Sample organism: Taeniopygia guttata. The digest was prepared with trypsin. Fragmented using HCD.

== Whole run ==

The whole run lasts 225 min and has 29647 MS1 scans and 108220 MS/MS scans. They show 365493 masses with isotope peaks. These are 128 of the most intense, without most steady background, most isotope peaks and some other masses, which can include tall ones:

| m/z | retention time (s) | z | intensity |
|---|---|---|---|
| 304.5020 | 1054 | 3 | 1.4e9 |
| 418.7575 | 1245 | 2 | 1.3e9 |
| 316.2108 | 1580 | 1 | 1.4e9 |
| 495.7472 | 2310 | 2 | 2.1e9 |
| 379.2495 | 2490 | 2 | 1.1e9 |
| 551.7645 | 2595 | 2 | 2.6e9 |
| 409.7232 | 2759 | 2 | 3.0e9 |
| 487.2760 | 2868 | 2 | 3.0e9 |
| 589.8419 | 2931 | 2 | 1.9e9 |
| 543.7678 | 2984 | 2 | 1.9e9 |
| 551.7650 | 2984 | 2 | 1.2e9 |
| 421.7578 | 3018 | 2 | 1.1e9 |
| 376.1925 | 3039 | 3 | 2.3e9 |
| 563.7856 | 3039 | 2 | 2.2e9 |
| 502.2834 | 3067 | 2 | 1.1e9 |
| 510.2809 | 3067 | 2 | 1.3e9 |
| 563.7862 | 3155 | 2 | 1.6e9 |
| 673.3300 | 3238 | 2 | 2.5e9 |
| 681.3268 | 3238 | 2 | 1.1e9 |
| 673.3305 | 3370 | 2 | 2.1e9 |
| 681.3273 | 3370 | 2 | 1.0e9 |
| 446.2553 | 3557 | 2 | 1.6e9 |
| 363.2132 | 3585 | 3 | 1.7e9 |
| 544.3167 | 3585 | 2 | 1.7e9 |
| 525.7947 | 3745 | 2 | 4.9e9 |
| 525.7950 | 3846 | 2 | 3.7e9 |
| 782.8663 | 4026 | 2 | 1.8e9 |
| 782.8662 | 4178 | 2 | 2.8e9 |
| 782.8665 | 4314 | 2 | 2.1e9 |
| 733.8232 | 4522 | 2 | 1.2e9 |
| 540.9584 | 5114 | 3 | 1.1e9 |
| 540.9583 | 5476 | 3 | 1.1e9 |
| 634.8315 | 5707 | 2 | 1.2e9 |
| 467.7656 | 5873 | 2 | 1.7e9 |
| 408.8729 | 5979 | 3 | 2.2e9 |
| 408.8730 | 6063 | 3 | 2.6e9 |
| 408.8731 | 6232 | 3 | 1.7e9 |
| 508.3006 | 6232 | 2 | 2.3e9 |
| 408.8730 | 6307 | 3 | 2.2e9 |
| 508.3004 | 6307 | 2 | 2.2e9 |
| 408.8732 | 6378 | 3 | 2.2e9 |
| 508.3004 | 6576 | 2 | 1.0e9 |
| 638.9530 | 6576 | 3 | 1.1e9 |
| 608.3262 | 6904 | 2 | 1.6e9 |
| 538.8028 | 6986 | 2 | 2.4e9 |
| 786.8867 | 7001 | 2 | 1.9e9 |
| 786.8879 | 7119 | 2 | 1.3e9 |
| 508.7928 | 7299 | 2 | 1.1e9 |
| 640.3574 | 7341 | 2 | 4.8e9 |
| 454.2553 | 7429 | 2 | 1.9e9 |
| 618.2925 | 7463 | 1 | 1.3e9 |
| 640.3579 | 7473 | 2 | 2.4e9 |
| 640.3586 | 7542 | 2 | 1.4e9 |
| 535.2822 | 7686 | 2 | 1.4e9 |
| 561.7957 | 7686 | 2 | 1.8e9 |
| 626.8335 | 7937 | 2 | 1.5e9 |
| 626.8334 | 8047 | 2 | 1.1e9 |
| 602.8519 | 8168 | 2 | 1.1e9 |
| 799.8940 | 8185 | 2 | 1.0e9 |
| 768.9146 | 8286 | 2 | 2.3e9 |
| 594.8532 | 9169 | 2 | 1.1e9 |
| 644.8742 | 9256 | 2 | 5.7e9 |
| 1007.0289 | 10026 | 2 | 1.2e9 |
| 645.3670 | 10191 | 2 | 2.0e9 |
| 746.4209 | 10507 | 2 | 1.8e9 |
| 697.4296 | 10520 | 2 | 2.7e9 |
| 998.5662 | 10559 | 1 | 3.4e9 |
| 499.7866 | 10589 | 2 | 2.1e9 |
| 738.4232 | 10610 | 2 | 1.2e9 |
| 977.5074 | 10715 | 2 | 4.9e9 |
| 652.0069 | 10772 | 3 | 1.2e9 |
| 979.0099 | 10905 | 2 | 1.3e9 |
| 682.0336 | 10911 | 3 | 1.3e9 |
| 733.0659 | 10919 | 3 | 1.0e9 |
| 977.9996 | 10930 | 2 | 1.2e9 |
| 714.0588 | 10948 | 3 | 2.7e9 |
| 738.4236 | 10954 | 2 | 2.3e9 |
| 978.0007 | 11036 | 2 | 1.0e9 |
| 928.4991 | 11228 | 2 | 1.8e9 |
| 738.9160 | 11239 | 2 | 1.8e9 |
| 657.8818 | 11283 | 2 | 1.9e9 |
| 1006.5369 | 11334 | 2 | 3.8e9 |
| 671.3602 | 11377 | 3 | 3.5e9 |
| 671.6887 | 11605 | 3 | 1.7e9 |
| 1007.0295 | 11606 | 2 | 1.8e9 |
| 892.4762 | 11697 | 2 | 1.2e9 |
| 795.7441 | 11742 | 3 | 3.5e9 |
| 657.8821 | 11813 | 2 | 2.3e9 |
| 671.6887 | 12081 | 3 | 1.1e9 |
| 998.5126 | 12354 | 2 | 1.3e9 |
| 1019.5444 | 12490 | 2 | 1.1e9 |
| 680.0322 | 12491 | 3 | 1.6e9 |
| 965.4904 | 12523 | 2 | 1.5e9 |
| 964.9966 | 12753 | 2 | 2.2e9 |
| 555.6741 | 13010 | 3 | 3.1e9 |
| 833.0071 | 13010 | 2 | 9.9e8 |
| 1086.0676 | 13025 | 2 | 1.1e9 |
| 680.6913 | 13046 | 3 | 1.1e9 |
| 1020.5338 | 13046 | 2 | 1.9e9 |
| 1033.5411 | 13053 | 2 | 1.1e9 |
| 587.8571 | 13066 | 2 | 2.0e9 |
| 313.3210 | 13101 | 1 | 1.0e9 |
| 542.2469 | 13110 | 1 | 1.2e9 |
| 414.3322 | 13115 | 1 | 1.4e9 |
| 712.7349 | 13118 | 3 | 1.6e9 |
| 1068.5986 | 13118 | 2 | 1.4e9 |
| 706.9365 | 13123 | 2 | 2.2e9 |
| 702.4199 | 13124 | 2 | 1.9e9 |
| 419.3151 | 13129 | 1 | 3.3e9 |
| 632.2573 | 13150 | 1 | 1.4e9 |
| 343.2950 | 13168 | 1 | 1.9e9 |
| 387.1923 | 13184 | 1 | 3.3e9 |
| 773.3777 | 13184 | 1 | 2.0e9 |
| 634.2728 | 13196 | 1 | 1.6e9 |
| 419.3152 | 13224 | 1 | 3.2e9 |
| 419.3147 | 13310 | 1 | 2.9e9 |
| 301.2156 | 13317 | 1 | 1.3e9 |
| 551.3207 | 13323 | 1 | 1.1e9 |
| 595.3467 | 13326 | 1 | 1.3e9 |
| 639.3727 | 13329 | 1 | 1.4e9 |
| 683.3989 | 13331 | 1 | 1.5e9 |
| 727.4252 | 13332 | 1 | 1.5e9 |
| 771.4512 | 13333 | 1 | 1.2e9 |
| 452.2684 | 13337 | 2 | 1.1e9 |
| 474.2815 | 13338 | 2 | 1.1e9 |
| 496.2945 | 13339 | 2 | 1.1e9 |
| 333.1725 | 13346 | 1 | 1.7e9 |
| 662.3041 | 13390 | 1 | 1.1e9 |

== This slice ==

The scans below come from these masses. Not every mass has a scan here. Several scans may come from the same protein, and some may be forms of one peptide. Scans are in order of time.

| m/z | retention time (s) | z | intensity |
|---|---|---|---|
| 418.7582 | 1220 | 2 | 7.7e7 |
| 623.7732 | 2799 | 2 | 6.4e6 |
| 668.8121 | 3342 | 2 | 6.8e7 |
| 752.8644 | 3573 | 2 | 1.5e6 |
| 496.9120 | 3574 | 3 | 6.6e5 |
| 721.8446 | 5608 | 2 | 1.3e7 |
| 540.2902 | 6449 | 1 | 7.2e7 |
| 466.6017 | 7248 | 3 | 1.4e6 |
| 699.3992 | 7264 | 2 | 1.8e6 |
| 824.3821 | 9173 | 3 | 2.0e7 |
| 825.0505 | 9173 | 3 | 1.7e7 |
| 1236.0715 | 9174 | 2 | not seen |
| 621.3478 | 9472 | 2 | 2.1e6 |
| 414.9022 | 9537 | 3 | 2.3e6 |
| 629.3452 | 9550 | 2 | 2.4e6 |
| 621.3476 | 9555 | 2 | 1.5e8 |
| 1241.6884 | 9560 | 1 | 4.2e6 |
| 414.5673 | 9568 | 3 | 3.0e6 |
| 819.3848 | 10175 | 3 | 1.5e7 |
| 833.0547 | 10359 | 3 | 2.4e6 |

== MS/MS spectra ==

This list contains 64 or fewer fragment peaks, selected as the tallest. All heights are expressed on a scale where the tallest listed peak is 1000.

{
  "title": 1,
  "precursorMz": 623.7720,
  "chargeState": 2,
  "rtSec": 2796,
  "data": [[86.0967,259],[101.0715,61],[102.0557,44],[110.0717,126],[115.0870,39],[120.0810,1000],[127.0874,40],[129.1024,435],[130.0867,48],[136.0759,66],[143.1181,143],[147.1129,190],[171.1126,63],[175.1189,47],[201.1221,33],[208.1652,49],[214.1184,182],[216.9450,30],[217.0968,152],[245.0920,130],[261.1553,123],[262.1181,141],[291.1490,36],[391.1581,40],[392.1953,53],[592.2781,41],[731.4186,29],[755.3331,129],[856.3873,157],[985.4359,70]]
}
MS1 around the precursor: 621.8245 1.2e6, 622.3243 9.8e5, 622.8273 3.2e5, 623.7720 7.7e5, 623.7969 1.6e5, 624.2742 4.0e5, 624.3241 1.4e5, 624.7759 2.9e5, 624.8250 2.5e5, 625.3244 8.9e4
Labelled peaks: 102.0557 [E immonium]; 120.0810 [F immonium]; 129.1024 [y1-H2O]; 130.0867 [y1-NH3]; 136.0759 [Y immonium]; 147.1129 [y1]; 245.0920 [b2-NH3]; 261.1553 [y2]; 262.1181 [b2]; 391.1581 [b3]; 392.1953 [y3]; 592.2781 [y5]; 755.3331 [y6]; 856.3873 [y7]; 985.4359 [y8]
Peptide call: FNETYAEMNK
Estimated probability: 0.99
Also possible: none

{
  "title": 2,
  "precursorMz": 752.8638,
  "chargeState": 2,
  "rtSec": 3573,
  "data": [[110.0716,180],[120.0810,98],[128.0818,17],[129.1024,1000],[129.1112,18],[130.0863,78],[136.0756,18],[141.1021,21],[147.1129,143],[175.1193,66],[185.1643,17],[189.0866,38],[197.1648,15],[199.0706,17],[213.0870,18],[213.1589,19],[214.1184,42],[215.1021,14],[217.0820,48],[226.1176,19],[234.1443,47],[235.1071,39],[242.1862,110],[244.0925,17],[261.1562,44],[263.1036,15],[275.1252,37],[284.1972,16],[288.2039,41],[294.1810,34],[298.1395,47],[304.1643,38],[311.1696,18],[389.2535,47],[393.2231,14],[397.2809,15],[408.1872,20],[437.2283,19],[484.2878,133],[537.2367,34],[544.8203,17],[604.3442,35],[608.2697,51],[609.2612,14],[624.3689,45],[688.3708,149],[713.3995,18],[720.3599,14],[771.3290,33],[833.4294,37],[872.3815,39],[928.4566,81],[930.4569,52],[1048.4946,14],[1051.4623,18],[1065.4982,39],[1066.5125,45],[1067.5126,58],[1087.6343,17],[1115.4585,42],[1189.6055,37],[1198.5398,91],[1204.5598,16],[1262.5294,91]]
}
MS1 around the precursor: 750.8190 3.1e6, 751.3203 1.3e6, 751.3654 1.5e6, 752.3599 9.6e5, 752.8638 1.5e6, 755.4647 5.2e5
Labelled peaks: 120.0810 [F immonium]; 129.1024 [y1-H2O]; 130.0863 [y1-NH3]; 136.0756 [Y immonium]; 147.1129 [y1]; 242.1862 [b2]; 261.1562 [y2]; 389.2535 [b3]; 408.1872 [y3]; 537.2367 [y4]; 608.2697 [y5]; 720.3599 [prec-CH4SO(2+)]; 771.3290 [y6]; 872.3815 [y7]; 1051.4623 [y9-CH4SO]; 1115.4585 [y9]; 1198.5398 [y10-CH4SO]; 1262.5294 [y10]
Peptide call: IKFNETYAEM[Oxidation]NK selected as M+1
Estimated probability: 0.99
Also possible: none

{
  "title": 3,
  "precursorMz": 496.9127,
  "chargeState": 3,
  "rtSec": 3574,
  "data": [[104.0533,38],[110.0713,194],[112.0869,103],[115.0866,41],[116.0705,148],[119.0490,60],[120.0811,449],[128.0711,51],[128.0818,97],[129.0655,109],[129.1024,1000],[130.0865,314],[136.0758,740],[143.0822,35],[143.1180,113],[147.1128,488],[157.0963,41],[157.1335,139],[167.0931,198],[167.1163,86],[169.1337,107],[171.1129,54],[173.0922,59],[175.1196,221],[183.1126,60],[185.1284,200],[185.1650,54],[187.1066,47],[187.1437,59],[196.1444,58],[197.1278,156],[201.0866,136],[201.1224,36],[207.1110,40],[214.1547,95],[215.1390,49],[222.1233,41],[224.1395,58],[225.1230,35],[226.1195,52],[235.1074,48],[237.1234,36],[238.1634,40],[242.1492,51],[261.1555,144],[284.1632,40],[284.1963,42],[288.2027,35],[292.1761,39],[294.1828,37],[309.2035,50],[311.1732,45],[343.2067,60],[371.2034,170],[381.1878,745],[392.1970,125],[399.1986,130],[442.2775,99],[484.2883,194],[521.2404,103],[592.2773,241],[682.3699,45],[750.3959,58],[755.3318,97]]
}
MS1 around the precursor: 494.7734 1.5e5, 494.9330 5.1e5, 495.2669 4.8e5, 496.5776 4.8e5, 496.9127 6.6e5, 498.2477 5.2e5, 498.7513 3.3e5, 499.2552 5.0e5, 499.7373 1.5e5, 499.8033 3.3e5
Labelled peaks: 104.0533 [M immonium]; 120.0811 [F immonium]; 129.1024 [y1-H2O]; 130.0865 [y1-NH3]; 136.0758 [Y immonium]; 147.1128 [y1]; 261.1555 [y2]; 392.1970 [y3]; 521.2404 [y4]; 592.2773 [y5]; 755.3318 [y6]
Peptide call: IKFNETYAEMNK selected as M+1
Estimated probability: 0.98
Also possible: none

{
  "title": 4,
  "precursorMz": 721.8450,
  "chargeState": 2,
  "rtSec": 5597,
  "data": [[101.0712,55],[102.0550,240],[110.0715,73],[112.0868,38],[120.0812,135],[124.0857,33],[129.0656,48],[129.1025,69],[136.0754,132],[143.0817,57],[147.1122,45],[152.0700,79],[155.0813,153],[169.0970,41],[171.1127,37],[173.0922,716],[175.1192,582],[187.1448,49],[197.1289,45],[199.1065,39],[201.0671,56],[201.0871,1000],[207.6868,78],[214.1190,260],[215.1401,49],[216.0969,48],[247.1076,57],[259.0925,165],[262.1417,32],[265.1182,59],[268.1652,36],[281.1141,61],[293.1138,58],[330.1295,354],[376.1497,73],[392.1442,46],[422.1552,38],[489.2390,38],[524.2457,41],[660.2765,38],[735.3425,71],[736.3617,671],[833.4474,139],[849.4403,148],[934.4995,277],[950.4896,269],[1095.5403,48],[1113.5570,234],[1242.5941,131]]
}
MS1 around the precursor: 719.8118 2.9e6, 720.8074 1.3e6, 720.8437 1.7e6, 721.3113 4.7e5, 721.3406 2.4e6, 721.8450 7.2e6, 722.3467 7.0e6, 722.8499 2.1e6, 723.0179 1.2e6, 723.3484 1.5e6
Labelled peaks: 102.0550 [E immonium]; 112.0868 [R-NH3 immonium]; 136.0754 [Y immonium]; 173.0922 [a2]; 175.1192 [y1]; 187.1448 [internal TL-CO]; 197.1289 [internal TL-H2O]; 201.0871 [b2]; 215.1401 [internal TL]; 247.1076 [internal YT-H2O]; 259.0925 [internal EE]; 265.1182 [internal YT]; 293.1138 [internal EY]; 330.1295 [b3]; 422.1552 [internal EEY]; 524.2457 [y4]; 736.3617 [y6]; 849.4403 [y7]; 950.4896 [y8]; 1095.5403 [y9-H2O]; 1113.5570 [y9]; 1242.5941 [y10]
Peptide call: AEEYTLP[Oxidation]VYADR
Estimated probability: 0.75
Also possible: none

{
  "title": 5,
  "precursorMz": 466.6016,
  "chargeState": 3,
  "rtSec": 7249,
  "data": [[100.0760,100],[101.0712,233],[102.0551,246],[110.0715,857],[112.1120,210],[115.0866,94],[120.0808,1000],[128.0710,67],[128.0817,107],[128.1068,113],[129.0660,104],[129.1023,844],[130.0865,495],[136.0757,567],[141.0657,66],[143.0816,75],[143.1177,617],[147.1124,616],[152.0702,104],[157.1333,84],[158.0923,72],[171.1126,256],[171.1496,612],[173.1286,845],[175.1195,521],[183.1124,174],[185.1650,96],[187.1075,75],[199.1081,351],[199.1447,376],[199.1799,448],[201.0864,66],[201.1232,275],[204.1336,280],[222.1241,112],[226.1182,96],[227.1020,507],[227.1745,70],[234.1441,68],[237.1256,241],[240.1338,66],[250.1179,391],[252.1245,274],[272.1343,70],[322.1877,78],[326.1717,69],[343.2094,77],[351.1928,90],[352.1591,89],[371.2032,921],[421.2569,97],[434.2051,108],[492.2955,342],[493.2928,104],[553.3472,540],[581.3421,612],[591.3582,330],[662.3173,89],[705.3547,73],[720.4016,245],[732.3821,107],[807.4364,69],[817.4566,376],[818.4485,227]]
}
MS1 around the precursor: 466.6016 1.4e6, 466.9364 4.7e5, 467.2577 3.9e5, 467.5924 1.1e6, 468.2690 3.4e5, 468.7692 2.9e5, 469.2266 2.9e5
Labelled peaks: 102.0551 [E immonium]; 120.0808 [F immonium]; 158.0923 [y1-NH3]; 175.1195 [y1]; 226.1182 [b4-NH3(2+)]; 272.1343 [b2]; 326.1717 [internal PEV]; 343.2094 [a3]; 371.2032 [b3]; 421.2569 [y3]; 492.2955 [y4]; 553.3472 [a5]; 581.3421 [b5]; 591.3582 [y5]; 720.4016 [y6]; 807.4364 [b7]; 817.4566 [y7]
Peptide call: RDVPLPEVAFVR
Estimated probability: 0.99
Also possible: none

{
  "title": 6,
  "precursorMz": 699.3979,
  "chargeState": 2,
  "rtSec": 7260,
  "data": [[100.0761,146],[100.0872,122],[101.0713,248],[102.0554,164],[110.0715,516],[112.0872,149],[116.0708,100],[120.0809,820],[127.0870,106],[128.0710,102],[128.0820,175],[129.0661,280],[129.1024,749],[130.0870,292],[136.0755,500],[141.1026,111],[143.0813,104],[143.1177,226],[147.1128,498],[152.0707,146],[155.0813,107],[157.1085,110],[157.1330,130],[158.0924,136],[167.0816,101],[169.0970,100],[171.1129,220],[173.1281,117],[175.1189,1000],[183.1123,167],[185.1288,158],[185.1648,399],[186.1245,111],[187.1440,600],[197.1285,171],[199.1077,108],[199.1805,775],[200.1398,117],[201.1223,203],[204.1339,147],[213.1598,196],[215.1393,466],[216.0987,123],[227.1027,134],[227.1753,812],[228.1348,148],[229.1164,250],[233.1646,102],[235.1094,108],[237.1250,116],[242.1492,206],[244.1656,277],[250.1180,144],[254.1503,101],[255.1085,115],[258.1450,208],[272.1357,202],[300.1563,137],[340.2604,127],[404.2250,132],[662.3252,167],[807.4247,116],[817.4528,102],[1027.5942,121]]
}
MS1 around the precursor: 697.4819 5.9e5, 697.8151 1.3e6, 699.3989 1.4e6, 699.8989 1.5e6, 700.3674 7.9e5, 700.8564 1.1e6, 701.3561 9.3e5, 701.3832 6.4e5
The same neutral mass as scan 5, in a different charge state and at about the same time. Recurring here: that scan's b2, b7, y1 and y7.
Labelled peaks: 102.0554 [E immonium]; 112.0872 [R-NH3 immonium]; 120.0809 [F immonium]; 157.1085 [y1-H2O]; 158.0924 [y1-NH3]; 175.1189 [y1]; 255.1085 [b2-NH3]; 272.1357 [b2]; 404.2250 [b7(2+)]; 807.4247 [b7]; 817.4528 [y7]; 1027.5942 [y9]
Peptide call: RDVPLPEVAFVR
Estimated probability: 0.90
Also possible: none

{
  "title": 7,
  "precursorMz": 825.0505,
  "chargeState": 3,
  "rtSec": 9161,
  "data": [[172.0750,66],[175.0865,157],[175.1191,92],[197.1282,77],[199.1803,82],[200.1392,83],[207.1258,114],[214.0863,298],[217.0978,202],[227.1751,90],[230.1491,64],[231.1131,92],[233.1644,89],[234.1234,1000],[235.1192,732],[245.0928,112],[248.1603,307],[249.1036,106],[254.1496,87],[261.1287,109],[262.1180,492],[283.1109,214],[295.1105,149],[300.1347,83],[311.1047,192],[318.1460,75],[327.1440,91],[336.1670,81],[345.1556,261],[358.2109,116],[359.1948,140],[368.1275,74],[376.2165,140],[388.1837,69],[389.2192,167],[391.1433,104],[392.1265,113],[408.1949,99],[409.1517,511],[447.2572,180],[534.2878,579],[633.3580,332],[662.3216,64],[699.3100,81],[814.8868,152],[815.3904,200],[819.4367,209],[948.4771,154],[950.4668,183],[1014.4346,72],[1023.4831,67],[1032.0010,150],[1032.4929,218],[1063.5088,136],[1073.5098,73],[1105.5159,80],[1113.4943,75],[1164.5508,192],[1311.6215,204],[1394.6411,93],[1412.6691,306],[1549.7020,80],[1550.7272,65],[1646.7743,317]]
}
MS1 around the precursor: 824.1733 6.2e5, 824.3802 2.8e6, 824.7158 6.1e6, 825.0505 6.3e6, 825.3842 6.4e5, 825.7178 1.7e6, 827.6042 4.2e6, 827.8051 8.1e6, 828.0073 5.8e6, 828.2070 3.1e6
Labelled peaks: 197.1282 [internal PV]; 207.1258 [internal PH-CO]; 230.1491 [y2-H2O]; 234.1234 [a2]; 235.1192 [internal PH]; 245.0928 [b2-NH3]; 248.1603 [y2]; 254.1496 [internal GPV]; 262.1180 [b2]; 283.1109 [internal M[Oxidation]Y-CO]; 295.1105 [internal FM[Oxidation]]; 311.1047 [internal M[Oxidation]Y]; 318.1460 [internal YGP]; 336.1670 [internal PHT]; 345.1556 [b3-CH4SO]; 358.2109 [y3-H2O]; 359.1948 [y3-NH3]; 368.1275 [internal M[Oxidation]YG]; 376.2165 [y3]; 388.1837 [internal SAQT]; 391.1433 [b3-H2O]; 392.1265 [b3-NH3]; 409.1517 [b3]; 447.2572 [y4]; 534.2878 [y5]; 633.3580 [y6]; 699.3100 [internal PHTFTD]; 814.8868 [y14-H2O(2+)]; 815.3904 [y14-NH3(2+)]; 819.4367 [y7]; 948.4771 [y8]; 950.4668 [y17(2+)]; 1023.4831 [y18-NH3(2+)]; 1032.0010 [y18(2+)]; 1063.5088 [y9]; 1073.5098 [y19-CH4SO(2+)]; 1105.5159 [y19(2+)]; 1164.5508 [y10]; 1311.6215 [y11]; 1394.6411 [y12-H2O]; 1412.6691 [y12]; 1646.7743 [y14]
Peptide call: NFM[Oxidation]YGPVPHTFTDEWVSAQTK selected as M+2
Estimated probability: 0.99
Also possible: none

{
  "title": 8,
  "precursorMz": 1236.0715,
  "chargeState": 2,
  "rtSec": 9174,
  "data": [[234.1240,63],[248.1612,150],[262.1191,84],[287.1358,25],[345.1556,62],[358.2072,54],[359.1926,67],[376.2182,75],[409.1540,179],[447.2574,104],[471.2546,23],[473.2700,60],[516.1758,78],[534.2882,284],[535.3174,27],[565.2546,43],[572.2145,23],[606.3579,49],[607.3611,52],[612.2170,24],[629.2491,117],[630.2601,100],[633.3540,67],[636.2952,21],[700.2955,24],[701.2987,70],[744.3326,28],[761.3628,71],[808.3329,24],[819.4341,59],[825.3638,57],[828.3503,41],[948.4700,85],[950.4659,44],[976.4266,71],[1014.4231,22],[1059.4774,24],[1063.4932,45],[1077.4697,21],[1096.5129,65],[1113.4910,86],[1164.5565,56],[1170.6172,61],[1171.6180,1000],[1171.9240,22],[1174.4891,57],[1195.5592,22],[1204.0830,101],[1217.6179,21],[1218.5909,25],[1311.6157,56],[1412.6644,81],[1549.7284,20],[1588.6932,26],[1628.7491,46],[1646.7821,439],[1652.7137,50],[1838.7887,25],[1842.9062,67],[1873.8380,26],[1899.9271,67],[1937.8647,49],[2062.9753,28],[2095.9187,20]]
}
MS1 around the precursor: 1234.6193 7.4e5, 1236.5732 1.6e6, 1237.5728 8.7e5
Labelled peaks: 234.1240 [a2]; 248.1612 [y2]; 262.1191 [b2]; 287.1358 [internal SAQ]; 345.1556 [b3-CH4SO]; 358.2072 [y3-H2O]; 359.1926 [y3-NH3]; 376.2182 [y3]; 409.1540 [b3]; 447.2574 [y4]; 534.2882 [y5]; 572.2145 [b4]; 612.2170 [b5-NH3]; 629.2491 [b5]; 633.3540 [y6]; 761.3628 [b7-CH4SO]; 808.3329 [b7-NH3]; 819.4341 [y7]; 825.3638 [b7]; 948.4700 [y8]; 950.4659 [y17(2+)]; 1059.4774 [b9]; 1063.4932 [y9]; 1096.5129 [y19-H2O(2+)]; 1164.5565 [y10]; 1311.6157 [y11]; 1412.6644 [y12]; 1549.7284 [y13]; 1628.7491 [y14-H2O]; 1646.7821 [y14]; 1652.7137 [b14]; 1838.7887 [b15]; 1842.9062 [y16]; 1899.9271 [y17]; 1937.8647 [b16]; 2062.9753 [y18]; 2095.9187 [b18]
Peptide call: NFM[Oxidation]YGPVPHTFTDEWVSAQTK
Estimated probability: 0.99
Also possible: none

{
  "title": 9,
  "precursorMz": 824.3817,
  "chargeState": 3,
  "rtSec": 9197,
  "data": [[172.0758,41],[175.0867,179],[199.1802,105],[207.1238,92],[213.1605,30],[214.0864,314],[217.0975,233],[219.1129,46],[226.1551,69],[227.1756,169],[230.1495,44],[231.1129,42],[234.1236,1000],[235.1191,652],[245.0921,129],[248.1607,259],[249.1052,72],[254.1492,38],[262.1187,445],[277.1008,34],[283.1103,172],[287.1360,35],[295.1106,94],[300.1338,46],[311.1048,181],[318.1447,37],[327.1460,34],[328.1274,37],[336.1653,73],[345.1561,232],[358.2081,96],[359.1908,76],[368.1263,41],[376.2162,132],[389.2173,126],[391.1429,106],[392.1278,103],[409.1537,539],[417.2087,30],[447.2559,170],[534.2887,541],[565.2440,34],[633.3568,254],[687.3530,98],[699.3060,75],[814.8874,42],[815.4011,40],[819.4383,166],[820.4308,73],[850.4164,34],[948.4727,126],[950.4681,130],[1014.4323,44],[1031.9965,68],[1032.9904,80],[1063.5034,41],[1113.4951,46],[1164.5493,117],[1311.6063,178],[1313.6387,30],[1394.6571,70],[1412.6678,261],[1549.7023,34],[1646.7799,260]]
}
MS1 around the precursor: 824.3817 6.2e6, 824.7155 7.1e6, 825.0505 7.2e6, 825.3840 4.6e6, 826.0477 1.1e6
The same neutral mass as scan 8, at another charge and at about the same time. The peaks in common include scan 8's y6, y7, y8, y9, y10, y12, y14 and y17(2+).
Labelled peaks: 207.1238 [internal PH-CO]; 230.1495 [y2-H2O]; 234.1236 [a2]; 235.1191 [internal PH]; 245.0921 [b2-NH3]; 248.1607 [y2]; 254.1492 [internal GPV]; 262.1187 [b2]; 283.1103 [internal M[Oxidation]Y-CO]; 287.1360 [internal SAQ]; 295.1106 [internal FM[Oxidation]]; 311.1048 [internal M[Oxidation]Y]; 318.1447 [internal YGP]; 336.1653 [internal PHT]; 345.1561 [b3-CH4SO]; 358.2081 [y3-H2O]; 359.1908 [y3-NH3]; 368.1263 [internal M[Oxidation]YG]; 376.2162 [y3]; 391.1429 [b3-H2O]; 392.1278 [b3-NH3]; 409.1537 [b3]; 447.2559 [y4]; 534.2887 [y5]; 565.2440 [b5-CH4SO]; 633.3568 [y6]; 699.3060 [internal PHTFTD]; 814.8874 [y14-H2O(2+)]; 819.4383 [y7]; 948.4727 [y8]; 950.4681 [y17(2+)]; 1031.9965 [y18(2+)]; 1063.5034 [y9]; 1164.5493 [y10]; 1394.6571 [y12-H2O]; 1412.6678 [y12]; 1646.7799 [y14]
Peptide call: NFM[Oxidation]YGPVPHTFTDEWVSAQTK
Estimated probability: 0.99
Also possible: none

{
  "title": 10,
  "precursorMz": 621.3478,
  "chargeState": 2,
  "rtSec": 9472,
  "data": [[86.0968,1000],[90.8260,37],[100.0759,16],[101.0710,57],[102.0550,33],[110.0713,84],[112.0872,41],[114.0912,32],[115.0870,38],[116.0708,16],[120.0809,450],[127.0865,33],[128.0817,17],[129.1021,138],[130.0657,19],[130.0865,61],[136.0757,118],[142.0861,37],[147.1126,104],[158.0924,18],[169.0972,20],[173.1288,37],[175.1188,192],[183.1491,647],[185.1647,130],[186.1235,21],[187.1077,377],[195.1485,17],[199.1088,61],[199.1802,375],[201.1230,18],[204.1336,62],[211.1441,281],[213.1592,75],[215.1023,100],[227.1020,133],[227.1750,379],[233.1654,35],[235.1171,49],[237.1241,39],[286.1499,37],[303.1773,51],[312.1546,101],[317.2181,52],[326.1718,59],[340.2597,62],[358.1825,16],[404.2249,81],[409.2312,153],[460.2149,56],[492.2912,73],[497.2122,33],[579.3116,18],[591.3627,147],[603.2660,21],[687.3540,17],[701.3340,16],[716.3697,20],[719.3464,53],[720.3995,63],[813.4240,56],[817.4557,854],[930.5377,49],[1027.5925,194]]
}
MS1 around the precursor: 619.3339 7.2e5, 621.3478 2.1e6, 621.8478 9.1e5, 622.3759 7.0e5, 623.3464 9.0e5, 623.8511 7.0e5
Against scan 6, the neutral mass is about 156.10 Da lighter. Shared peaks include that scan's y1, y7 and y9.
Labelled peaks: 86.0968 [L/I immonium]; 102.0550 [E immonium]; 112.0872 [R-NH3 immonium]; 120.0809 [F immonium]; 158.0924 [y1-NH3]; 175.1188 [y1]; 183.1491 [internal PL-CO]; 187.1077 [a2]; 199.1088 [internal PE-CO]; 211.1441 [internal PL]; 215.1023 [b2]; 227.1020 [internal PE]; 312.1546 [b3]; 326.1718 [internal PEV]; 404.2249 [y3-NH3]; 409.2312 [y7(2+)]; 492.2912 [y4]; 591.3627 [y5]; 720.3995 [y6]; 817.4557 [y7]; 930.5377 [y8]; 1027.5925 [y9]
Peptide call: DVPLPEVAFVR
Estimated probability: 0.99
Also possible: none

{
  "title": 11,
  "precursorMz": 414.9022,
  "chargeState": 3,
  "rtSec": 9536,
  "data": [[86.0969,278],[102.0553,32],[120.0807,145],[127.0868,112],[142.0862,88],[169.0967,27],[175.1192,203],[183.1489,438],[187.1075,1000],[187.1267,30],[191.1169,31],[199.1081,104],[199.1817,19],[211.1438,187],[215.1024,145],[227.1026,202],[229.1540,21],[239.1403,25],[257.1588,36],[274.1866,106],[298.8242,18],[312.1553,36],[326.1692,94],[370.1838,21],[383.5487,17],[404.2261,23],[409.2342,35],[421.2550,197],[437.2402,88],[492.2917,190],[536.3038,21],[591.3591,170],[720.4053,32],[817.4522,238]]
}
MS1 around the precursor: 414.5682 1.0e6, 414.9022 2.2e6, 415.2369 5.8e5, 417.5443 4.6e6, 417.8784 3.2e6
Labelled peaks: 86.0969 [L/I immonium]; 102.0553 [E immonium]; 120.0807 [F immonium]; 175.1192 [y1]; 183.1489 [internal PL-CO]; 187.1075 [a2]; 199.1081 [internal PE-CO]; 211.1438 [internal PL]; 215.1024 [b2]; 227.1026 [internal PE]; 257.1588 [y2-NH3]; 274.1866 [y2]; 312.1553 [b3]; 326.1692 [internal PEV]; 404.2261 [y3-NH3]; 409.2342 [y7(2+)]; 421.2550 [y3]; 437.2402 [internal PLPE]; 492.2917 [y4]; 536.3038 [internal PLPEV]; 591.3591 [y5]; 720.4053 [y6]; 817.4522 [y7]
Peptide call: DVPLPEVAFVR selected as M+1
Estimated probability: 0.99
Also possible: none

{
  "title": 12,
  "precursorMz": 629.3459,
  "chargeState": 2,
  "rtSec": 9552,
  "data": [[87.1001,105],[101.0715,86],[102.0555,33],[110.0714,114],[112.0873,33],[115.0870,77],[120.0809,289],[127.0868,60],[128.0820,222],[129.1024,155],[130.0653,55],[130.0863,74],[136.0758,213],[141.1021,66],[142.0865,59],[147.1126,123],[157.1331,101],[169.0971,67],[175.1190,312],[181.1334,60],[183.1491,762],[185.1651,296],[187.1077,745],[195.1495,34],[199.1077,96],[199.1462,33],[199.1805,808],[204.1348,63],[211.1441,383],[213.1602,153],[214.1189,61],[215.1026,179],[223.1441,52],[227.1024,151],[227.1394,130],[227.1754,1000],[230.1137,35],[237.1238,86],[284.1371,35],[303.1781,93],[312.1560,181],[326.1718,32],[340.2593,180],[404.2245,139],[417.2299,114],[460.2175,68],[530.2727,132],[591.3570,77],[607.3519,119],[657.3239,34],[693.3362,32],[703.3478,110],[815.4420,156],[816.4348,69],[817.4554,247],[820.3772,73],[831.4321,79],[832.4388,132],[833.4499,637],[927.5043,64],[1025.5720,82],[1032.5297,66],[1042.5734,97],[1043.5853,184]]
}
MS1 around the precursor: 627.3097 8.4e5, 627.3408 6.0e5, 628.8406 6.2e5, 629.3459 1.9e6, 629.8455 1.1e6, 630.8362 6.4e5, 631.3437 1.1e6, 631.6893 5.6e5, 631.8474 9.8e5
Compared with scan 10, this peptide measures about 16.00 Da heavier. Shared peaks include that scan's b2, b3, y1 and y5. Shifted by that mass, divided by the ion's charge: scan 10's y7 to 833.4499, y7(2+) to 417.2299, y9 to 1043.5853.
Labelled peaks: 102.0555 [E immonium]; 112.0873 [R-NH3 immonium]; 120.0809 [F immonium]; 175.1190 [y1]; 187.1077 [a2]; 215.1026 [b2]; 312.1560 [b3]; 404.2245 [y3-NH3]; 417.2299 [y7(2+)]; 591.3570 [y5]; 815.4420 [y7-H2O]; 833.4499 [y7]; 1025.5720 [y9-H2O]; 1043.5853 [y9]
Peptide call: DVPLP[Oxidation]EVAFVR
Estimated probability: 0.50
Also possible: none

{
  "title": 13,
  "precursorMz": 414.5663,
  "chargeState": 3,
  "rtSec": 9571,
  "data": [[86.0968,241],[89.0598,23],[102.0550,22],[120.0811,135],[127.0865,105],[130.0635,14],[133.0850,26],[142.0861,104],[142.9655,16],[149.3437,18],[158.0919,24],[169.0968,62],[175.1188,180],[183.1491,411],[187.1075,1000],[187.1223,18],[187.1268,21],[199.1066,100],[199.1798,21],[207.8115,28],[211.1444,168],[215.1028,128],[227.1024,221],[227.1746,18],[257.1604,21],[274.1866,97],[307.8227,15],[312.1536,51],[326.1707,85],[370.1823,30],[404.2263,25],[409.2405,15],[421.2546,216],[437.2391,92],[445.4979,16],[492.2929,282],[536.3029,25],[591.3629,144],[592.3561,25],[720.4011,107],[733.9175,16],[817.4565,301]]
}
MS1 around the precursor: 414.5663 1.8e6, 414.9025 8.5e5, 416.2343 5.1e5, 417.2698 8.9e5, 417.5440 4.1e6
Same neutral mass as scan 10, in a different charge state, but 2 min later. Shared peaks include that scan's b2, b3, y1, y4, y5, y6 and y7.
Labelled peaks: 86.0968 [L/I immonium]; 102.0550 [E immonium]; 120.0811 [F immonium]; 158.0919 [y1-NH3]; 175.1188 [y1]; 183.1491 [internal PL-CO]; 187.1075 [a2]; 199.1066 [internal PE-CO]; 211.1444 [internal PL]; 215.1028 [b2]; 227.1024 [internal PE]; 257.1604 [y2-NH3]; 274.1866 [y2]; 312.1536 [b3]; 326.1707 [internal PEV]; 404.2263 [y3-NH3]; 421.2546 [y3]; 437.2391 [internal PLPE]; 492.2929 [y4]; 591.3629 [y5]; 720.4011 [y6]; 817.4565 [y7]
Peptide call: DVPLPEVAFVR
Estimated probability: 0.99
Also possible: none

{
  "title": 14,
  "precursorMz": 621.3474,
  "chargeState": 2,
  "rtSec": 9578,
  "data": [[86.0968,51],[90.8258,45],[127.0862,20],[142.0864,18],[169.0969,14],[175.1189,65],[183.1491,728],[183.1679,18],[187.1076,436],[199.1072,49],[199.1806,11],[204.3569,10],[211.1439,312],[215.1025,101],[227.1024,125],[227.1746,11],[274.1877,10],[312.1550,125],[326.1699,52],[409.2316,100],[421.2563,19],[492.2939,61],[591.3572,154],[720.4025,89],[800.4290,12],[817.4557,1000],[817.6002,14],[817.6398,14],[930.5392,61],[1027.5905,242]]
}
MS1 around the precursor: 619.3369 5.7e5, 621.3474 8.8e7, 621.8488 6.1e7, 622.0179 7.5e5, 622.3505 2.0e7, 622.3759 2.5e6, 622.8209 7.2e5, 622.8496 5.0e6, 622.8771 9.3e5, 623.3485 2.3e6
Same precursor as scan 10, but 2 min later. The peaks in common include that scan's y1, y4, y5, y6, y7, y7(2+), y8 and y9.
Labelled peaks: 86.0968 [L/I immonium]; 175.1189 [y1]; 183.1491 [internal PL-CO]; 187.1076 [a2]; 199.1072 [internal PE-CO]; 211.1439 [internal PL]; 215.1025 [b2]; 227.1024 [internal PE]; 274.1877 [y2]; 312.1550 [b3]; 326.1699 [internal PEV]; 409.2316 [y7(2+)]; 421.2563 [y3]; 492.2939 [y4]; 591.3572 [y5]; 720.4025 [y6]; 800.4290 [y7-NH3]; 817.4557 [y7]; 930.5392 [y8]; 1027.5905 [y9]
Peptide call: DVPLPEVAFVR
Estimated probability: 0.99
Also possible: none

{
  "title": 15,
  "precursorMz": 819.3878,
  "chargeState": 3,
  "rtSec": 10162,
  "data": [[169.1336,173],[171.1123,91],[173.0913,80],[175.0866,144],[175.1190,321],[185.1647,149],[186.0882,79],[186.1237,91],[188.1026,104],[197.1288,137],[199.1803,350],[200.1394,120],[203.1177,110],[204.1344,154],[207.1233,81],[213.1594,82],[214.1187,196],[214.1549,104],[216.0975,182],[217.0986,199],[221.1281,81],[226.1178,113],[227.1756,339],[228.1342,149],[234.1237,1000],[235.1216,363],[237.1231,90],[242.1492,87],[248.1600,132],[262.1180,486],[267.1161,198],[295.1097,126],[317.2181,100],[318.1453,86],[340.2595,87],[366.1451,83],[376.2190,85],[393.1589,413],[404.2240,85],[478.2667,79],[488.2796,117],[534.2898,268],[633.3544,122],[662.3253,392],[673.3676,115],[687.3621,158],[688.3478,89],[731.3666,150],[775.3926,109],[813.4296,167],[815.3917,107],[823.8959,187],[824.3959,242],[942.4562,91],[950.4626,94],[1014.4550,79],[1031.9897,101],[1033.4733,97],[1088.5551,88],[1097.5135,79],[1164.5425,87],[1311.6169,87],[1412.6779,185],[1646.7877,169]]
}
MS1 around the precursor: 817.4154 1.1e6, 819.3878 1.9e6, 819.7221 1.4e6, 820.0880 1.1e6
Labelled peaks: 234.1237 [a2]; 248.1600 [y2]; 262.1180 [b2]; 318.1453 [internal YGP]; 376.2190 [y3]; 393.1589 [b3]; 534.2898 [y5]; 633.3544 [y6]; 823.8959 [y14(2+)]; 824.3959 [y14(2+) isotope]; 950.4626 [y17(2+)]; 1031.9897 [y18(2+)]; 1097.5135 [y19(2+)]; 1164.5425 [y10]; 1311.6169 [y11]; 1412.6779 [y12]; 1646.7877 [y14]
Peptide call: NFMYGPVPHTFTDEWVSAQTK selected as M+1
Estimated probability: 0.99
Also possible: none

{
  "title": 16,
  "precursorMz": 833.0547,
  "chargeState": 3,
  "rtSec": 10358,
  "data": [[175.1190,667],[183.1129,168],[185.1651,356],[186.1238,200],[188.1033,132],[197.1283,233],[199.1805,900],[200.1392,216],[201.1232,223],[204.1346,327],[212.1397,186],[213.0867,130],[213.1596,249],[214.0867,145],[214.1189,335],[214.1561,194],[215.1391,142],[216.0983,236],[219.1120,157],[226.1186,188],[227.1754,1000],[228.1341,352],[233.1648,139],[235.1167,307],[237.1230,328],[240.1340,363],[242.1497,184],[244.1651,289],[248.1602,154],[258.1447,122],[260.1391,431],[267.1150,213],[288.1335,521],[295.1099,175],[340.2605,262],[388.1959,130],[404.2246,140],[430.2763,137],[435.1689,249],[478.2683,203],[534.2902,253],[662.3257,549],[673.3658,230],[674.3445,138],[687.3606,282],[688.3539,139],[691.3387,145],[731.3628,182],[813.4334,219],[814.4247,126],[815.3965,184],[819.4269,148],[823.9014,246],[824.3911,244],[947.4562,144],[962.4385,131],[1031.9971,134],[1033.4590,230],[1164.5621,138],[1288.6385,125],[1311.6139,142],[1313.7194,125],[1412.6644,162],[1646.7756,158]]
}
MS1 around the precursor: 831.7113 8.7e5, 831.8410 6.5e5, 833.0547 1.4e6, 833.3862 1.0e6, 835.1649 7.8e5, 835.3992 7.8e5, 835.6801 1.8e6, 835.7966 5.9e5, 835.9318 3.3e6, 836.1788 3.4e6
Labelled peaks: 248.1602 [y2]; 260.1391 [a2]; 288.1335 [b2]; 435.1689 [b3]; 534.2902 [y5]; 819.4269 [y7]; 823.9014 [y14(2+)]; 1031.9971 [y18(2+)]; 1164.5621 [y10]; 1311.6139 [y11]; 1412.6644 [y12]; 1646.7756 [y14]
Peptide call: [Delta:H(2)C(2)]-NFM[Oxidation]YGPVPHTFTDEWVSAQTK
Estimated probability: 0.40
Also possible: none

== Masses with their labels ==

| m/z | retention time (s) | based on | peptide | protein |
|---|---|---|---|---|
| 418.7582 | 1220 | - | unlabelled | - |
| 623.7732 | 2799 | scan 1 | FNETYAEMNK | Cytochrome c oxidase subunit 4 isoform 1, mitochondrial (A0A674HPN4) |
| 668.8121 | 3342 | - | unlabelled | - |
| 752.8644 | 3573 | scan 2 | IKFNETYAEM[Oxidation]NK selected as M+1 | Cytochrome c oxidase subunit 4 isoform 1, mitochondrial (A0A674HPN4) |
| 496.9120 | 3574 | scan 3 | IKFNETYAEMNK selected as M+1 | Cytochrome c oxidase subunit 4 isoform 1, mitochondrial (A0A674HPN4) |
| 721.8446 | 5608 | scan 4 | AEEYTLP[Oxidation]VYADR (uncertain) | Cytochrome c oxidase subunit 4 isoform 1, mitochondrial (A0A674HPN4), if the peptide is right |
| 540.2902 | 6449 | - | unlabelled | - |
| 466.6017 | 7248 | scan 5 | RDVPLPEVAFVR | Cytochrome c oxidase subunit 4 isoform 1, mitochondrial (A0A674HPN4) |
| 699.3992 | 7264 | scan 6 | RDVPLPEVAFVR | Cytochrome c oxidase subunit 4 isoform 1, mitochondrial (A0A674HPN4) |
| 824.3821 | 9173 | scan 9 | NFM[Oxidation]YGPVPHTFTDEWVSAQTK | Cytochrome c oxidase subunit 4 isoform 1, mitochondrial (A0A674HPN4) |
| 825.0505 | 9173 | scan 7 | NFM[Oxidation]YGPVPHTFTDEWVSAQTK selected as M+2 | Cytochrome c oxidase subunit 4 isoform 1, mitochondrial (A0A674HPN4) |
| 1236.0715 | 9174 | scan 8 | NFM[Oxidation]YGPVPHTFTDEWVSAQTK | Cytochrome c oxidase subunit 4 isoform 1, mitochondrial (A0A674HPN4) |
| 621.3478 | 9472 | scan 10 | DVPLPEVAFVR | Cytochrome c oxidase subunit 4 isoform 1, mitochondrial (A0A674HPN4) |
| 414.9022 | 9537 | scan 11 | DVPLPEVAFVR selected as M+1 | Cytochrome c oxidase subunit 4 isoform 1, mitochondrial (A0A674HPN4) |
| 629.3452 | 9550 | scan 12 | DVPLP[Oxidation]EVAFVR (uncertain) | Cytochrome c oxidase subunit 4 isoform 1, mitochondrial (A0A674HPN4), if the peptide is right |
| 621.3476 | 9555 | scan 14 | DVPLPEVAFVR | Cytochrome c oxidase subunit 4 isoform 1, mitochondrial (A0A674HPN4) |
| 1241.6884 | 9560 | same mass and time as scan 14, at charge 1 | DVPLPEVAFVR | Cytochrome c oxidase subunit 4 isoform 1, mitochondrial (A0A674HPN4) |
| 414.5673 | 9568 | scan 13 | DVPLPEVAFVR | Cytochrome c oxidase subunit 4 isoform 1, mitochondrial (A0A674HPN4) |
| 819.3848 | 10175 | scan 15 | NFMYGPVPHTFTDEWVSAQTK selected as M+1 | Cytochrome c oxidase subunit 4 isoform 1, mitochondrial (A0A674HPN4) |
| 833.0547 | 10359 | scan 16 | [Delta:H(2)C(2)]-NFM[Oxidation]YGPVPHTFTDEWVSAQTK (only a guess) | Cytochrome c oxidase subunit 4 isoform 1, mitochondrial (A0A674HPN4), if the peptide is right |

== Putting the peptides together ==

- Scans 1, 2, 3, 5, 6, 7, 8, 9, 10, 11, 13, 14 and 15: 5 peptides of Cytochrome c oxidase subunit 4 isoform 1, mitochondrial (LOC100222254, A0A674HPN4). These scans cover residues 337-348, 379-390 and 418-438 of its 464 residues. Scans 4, 12 and 16 may belong here too.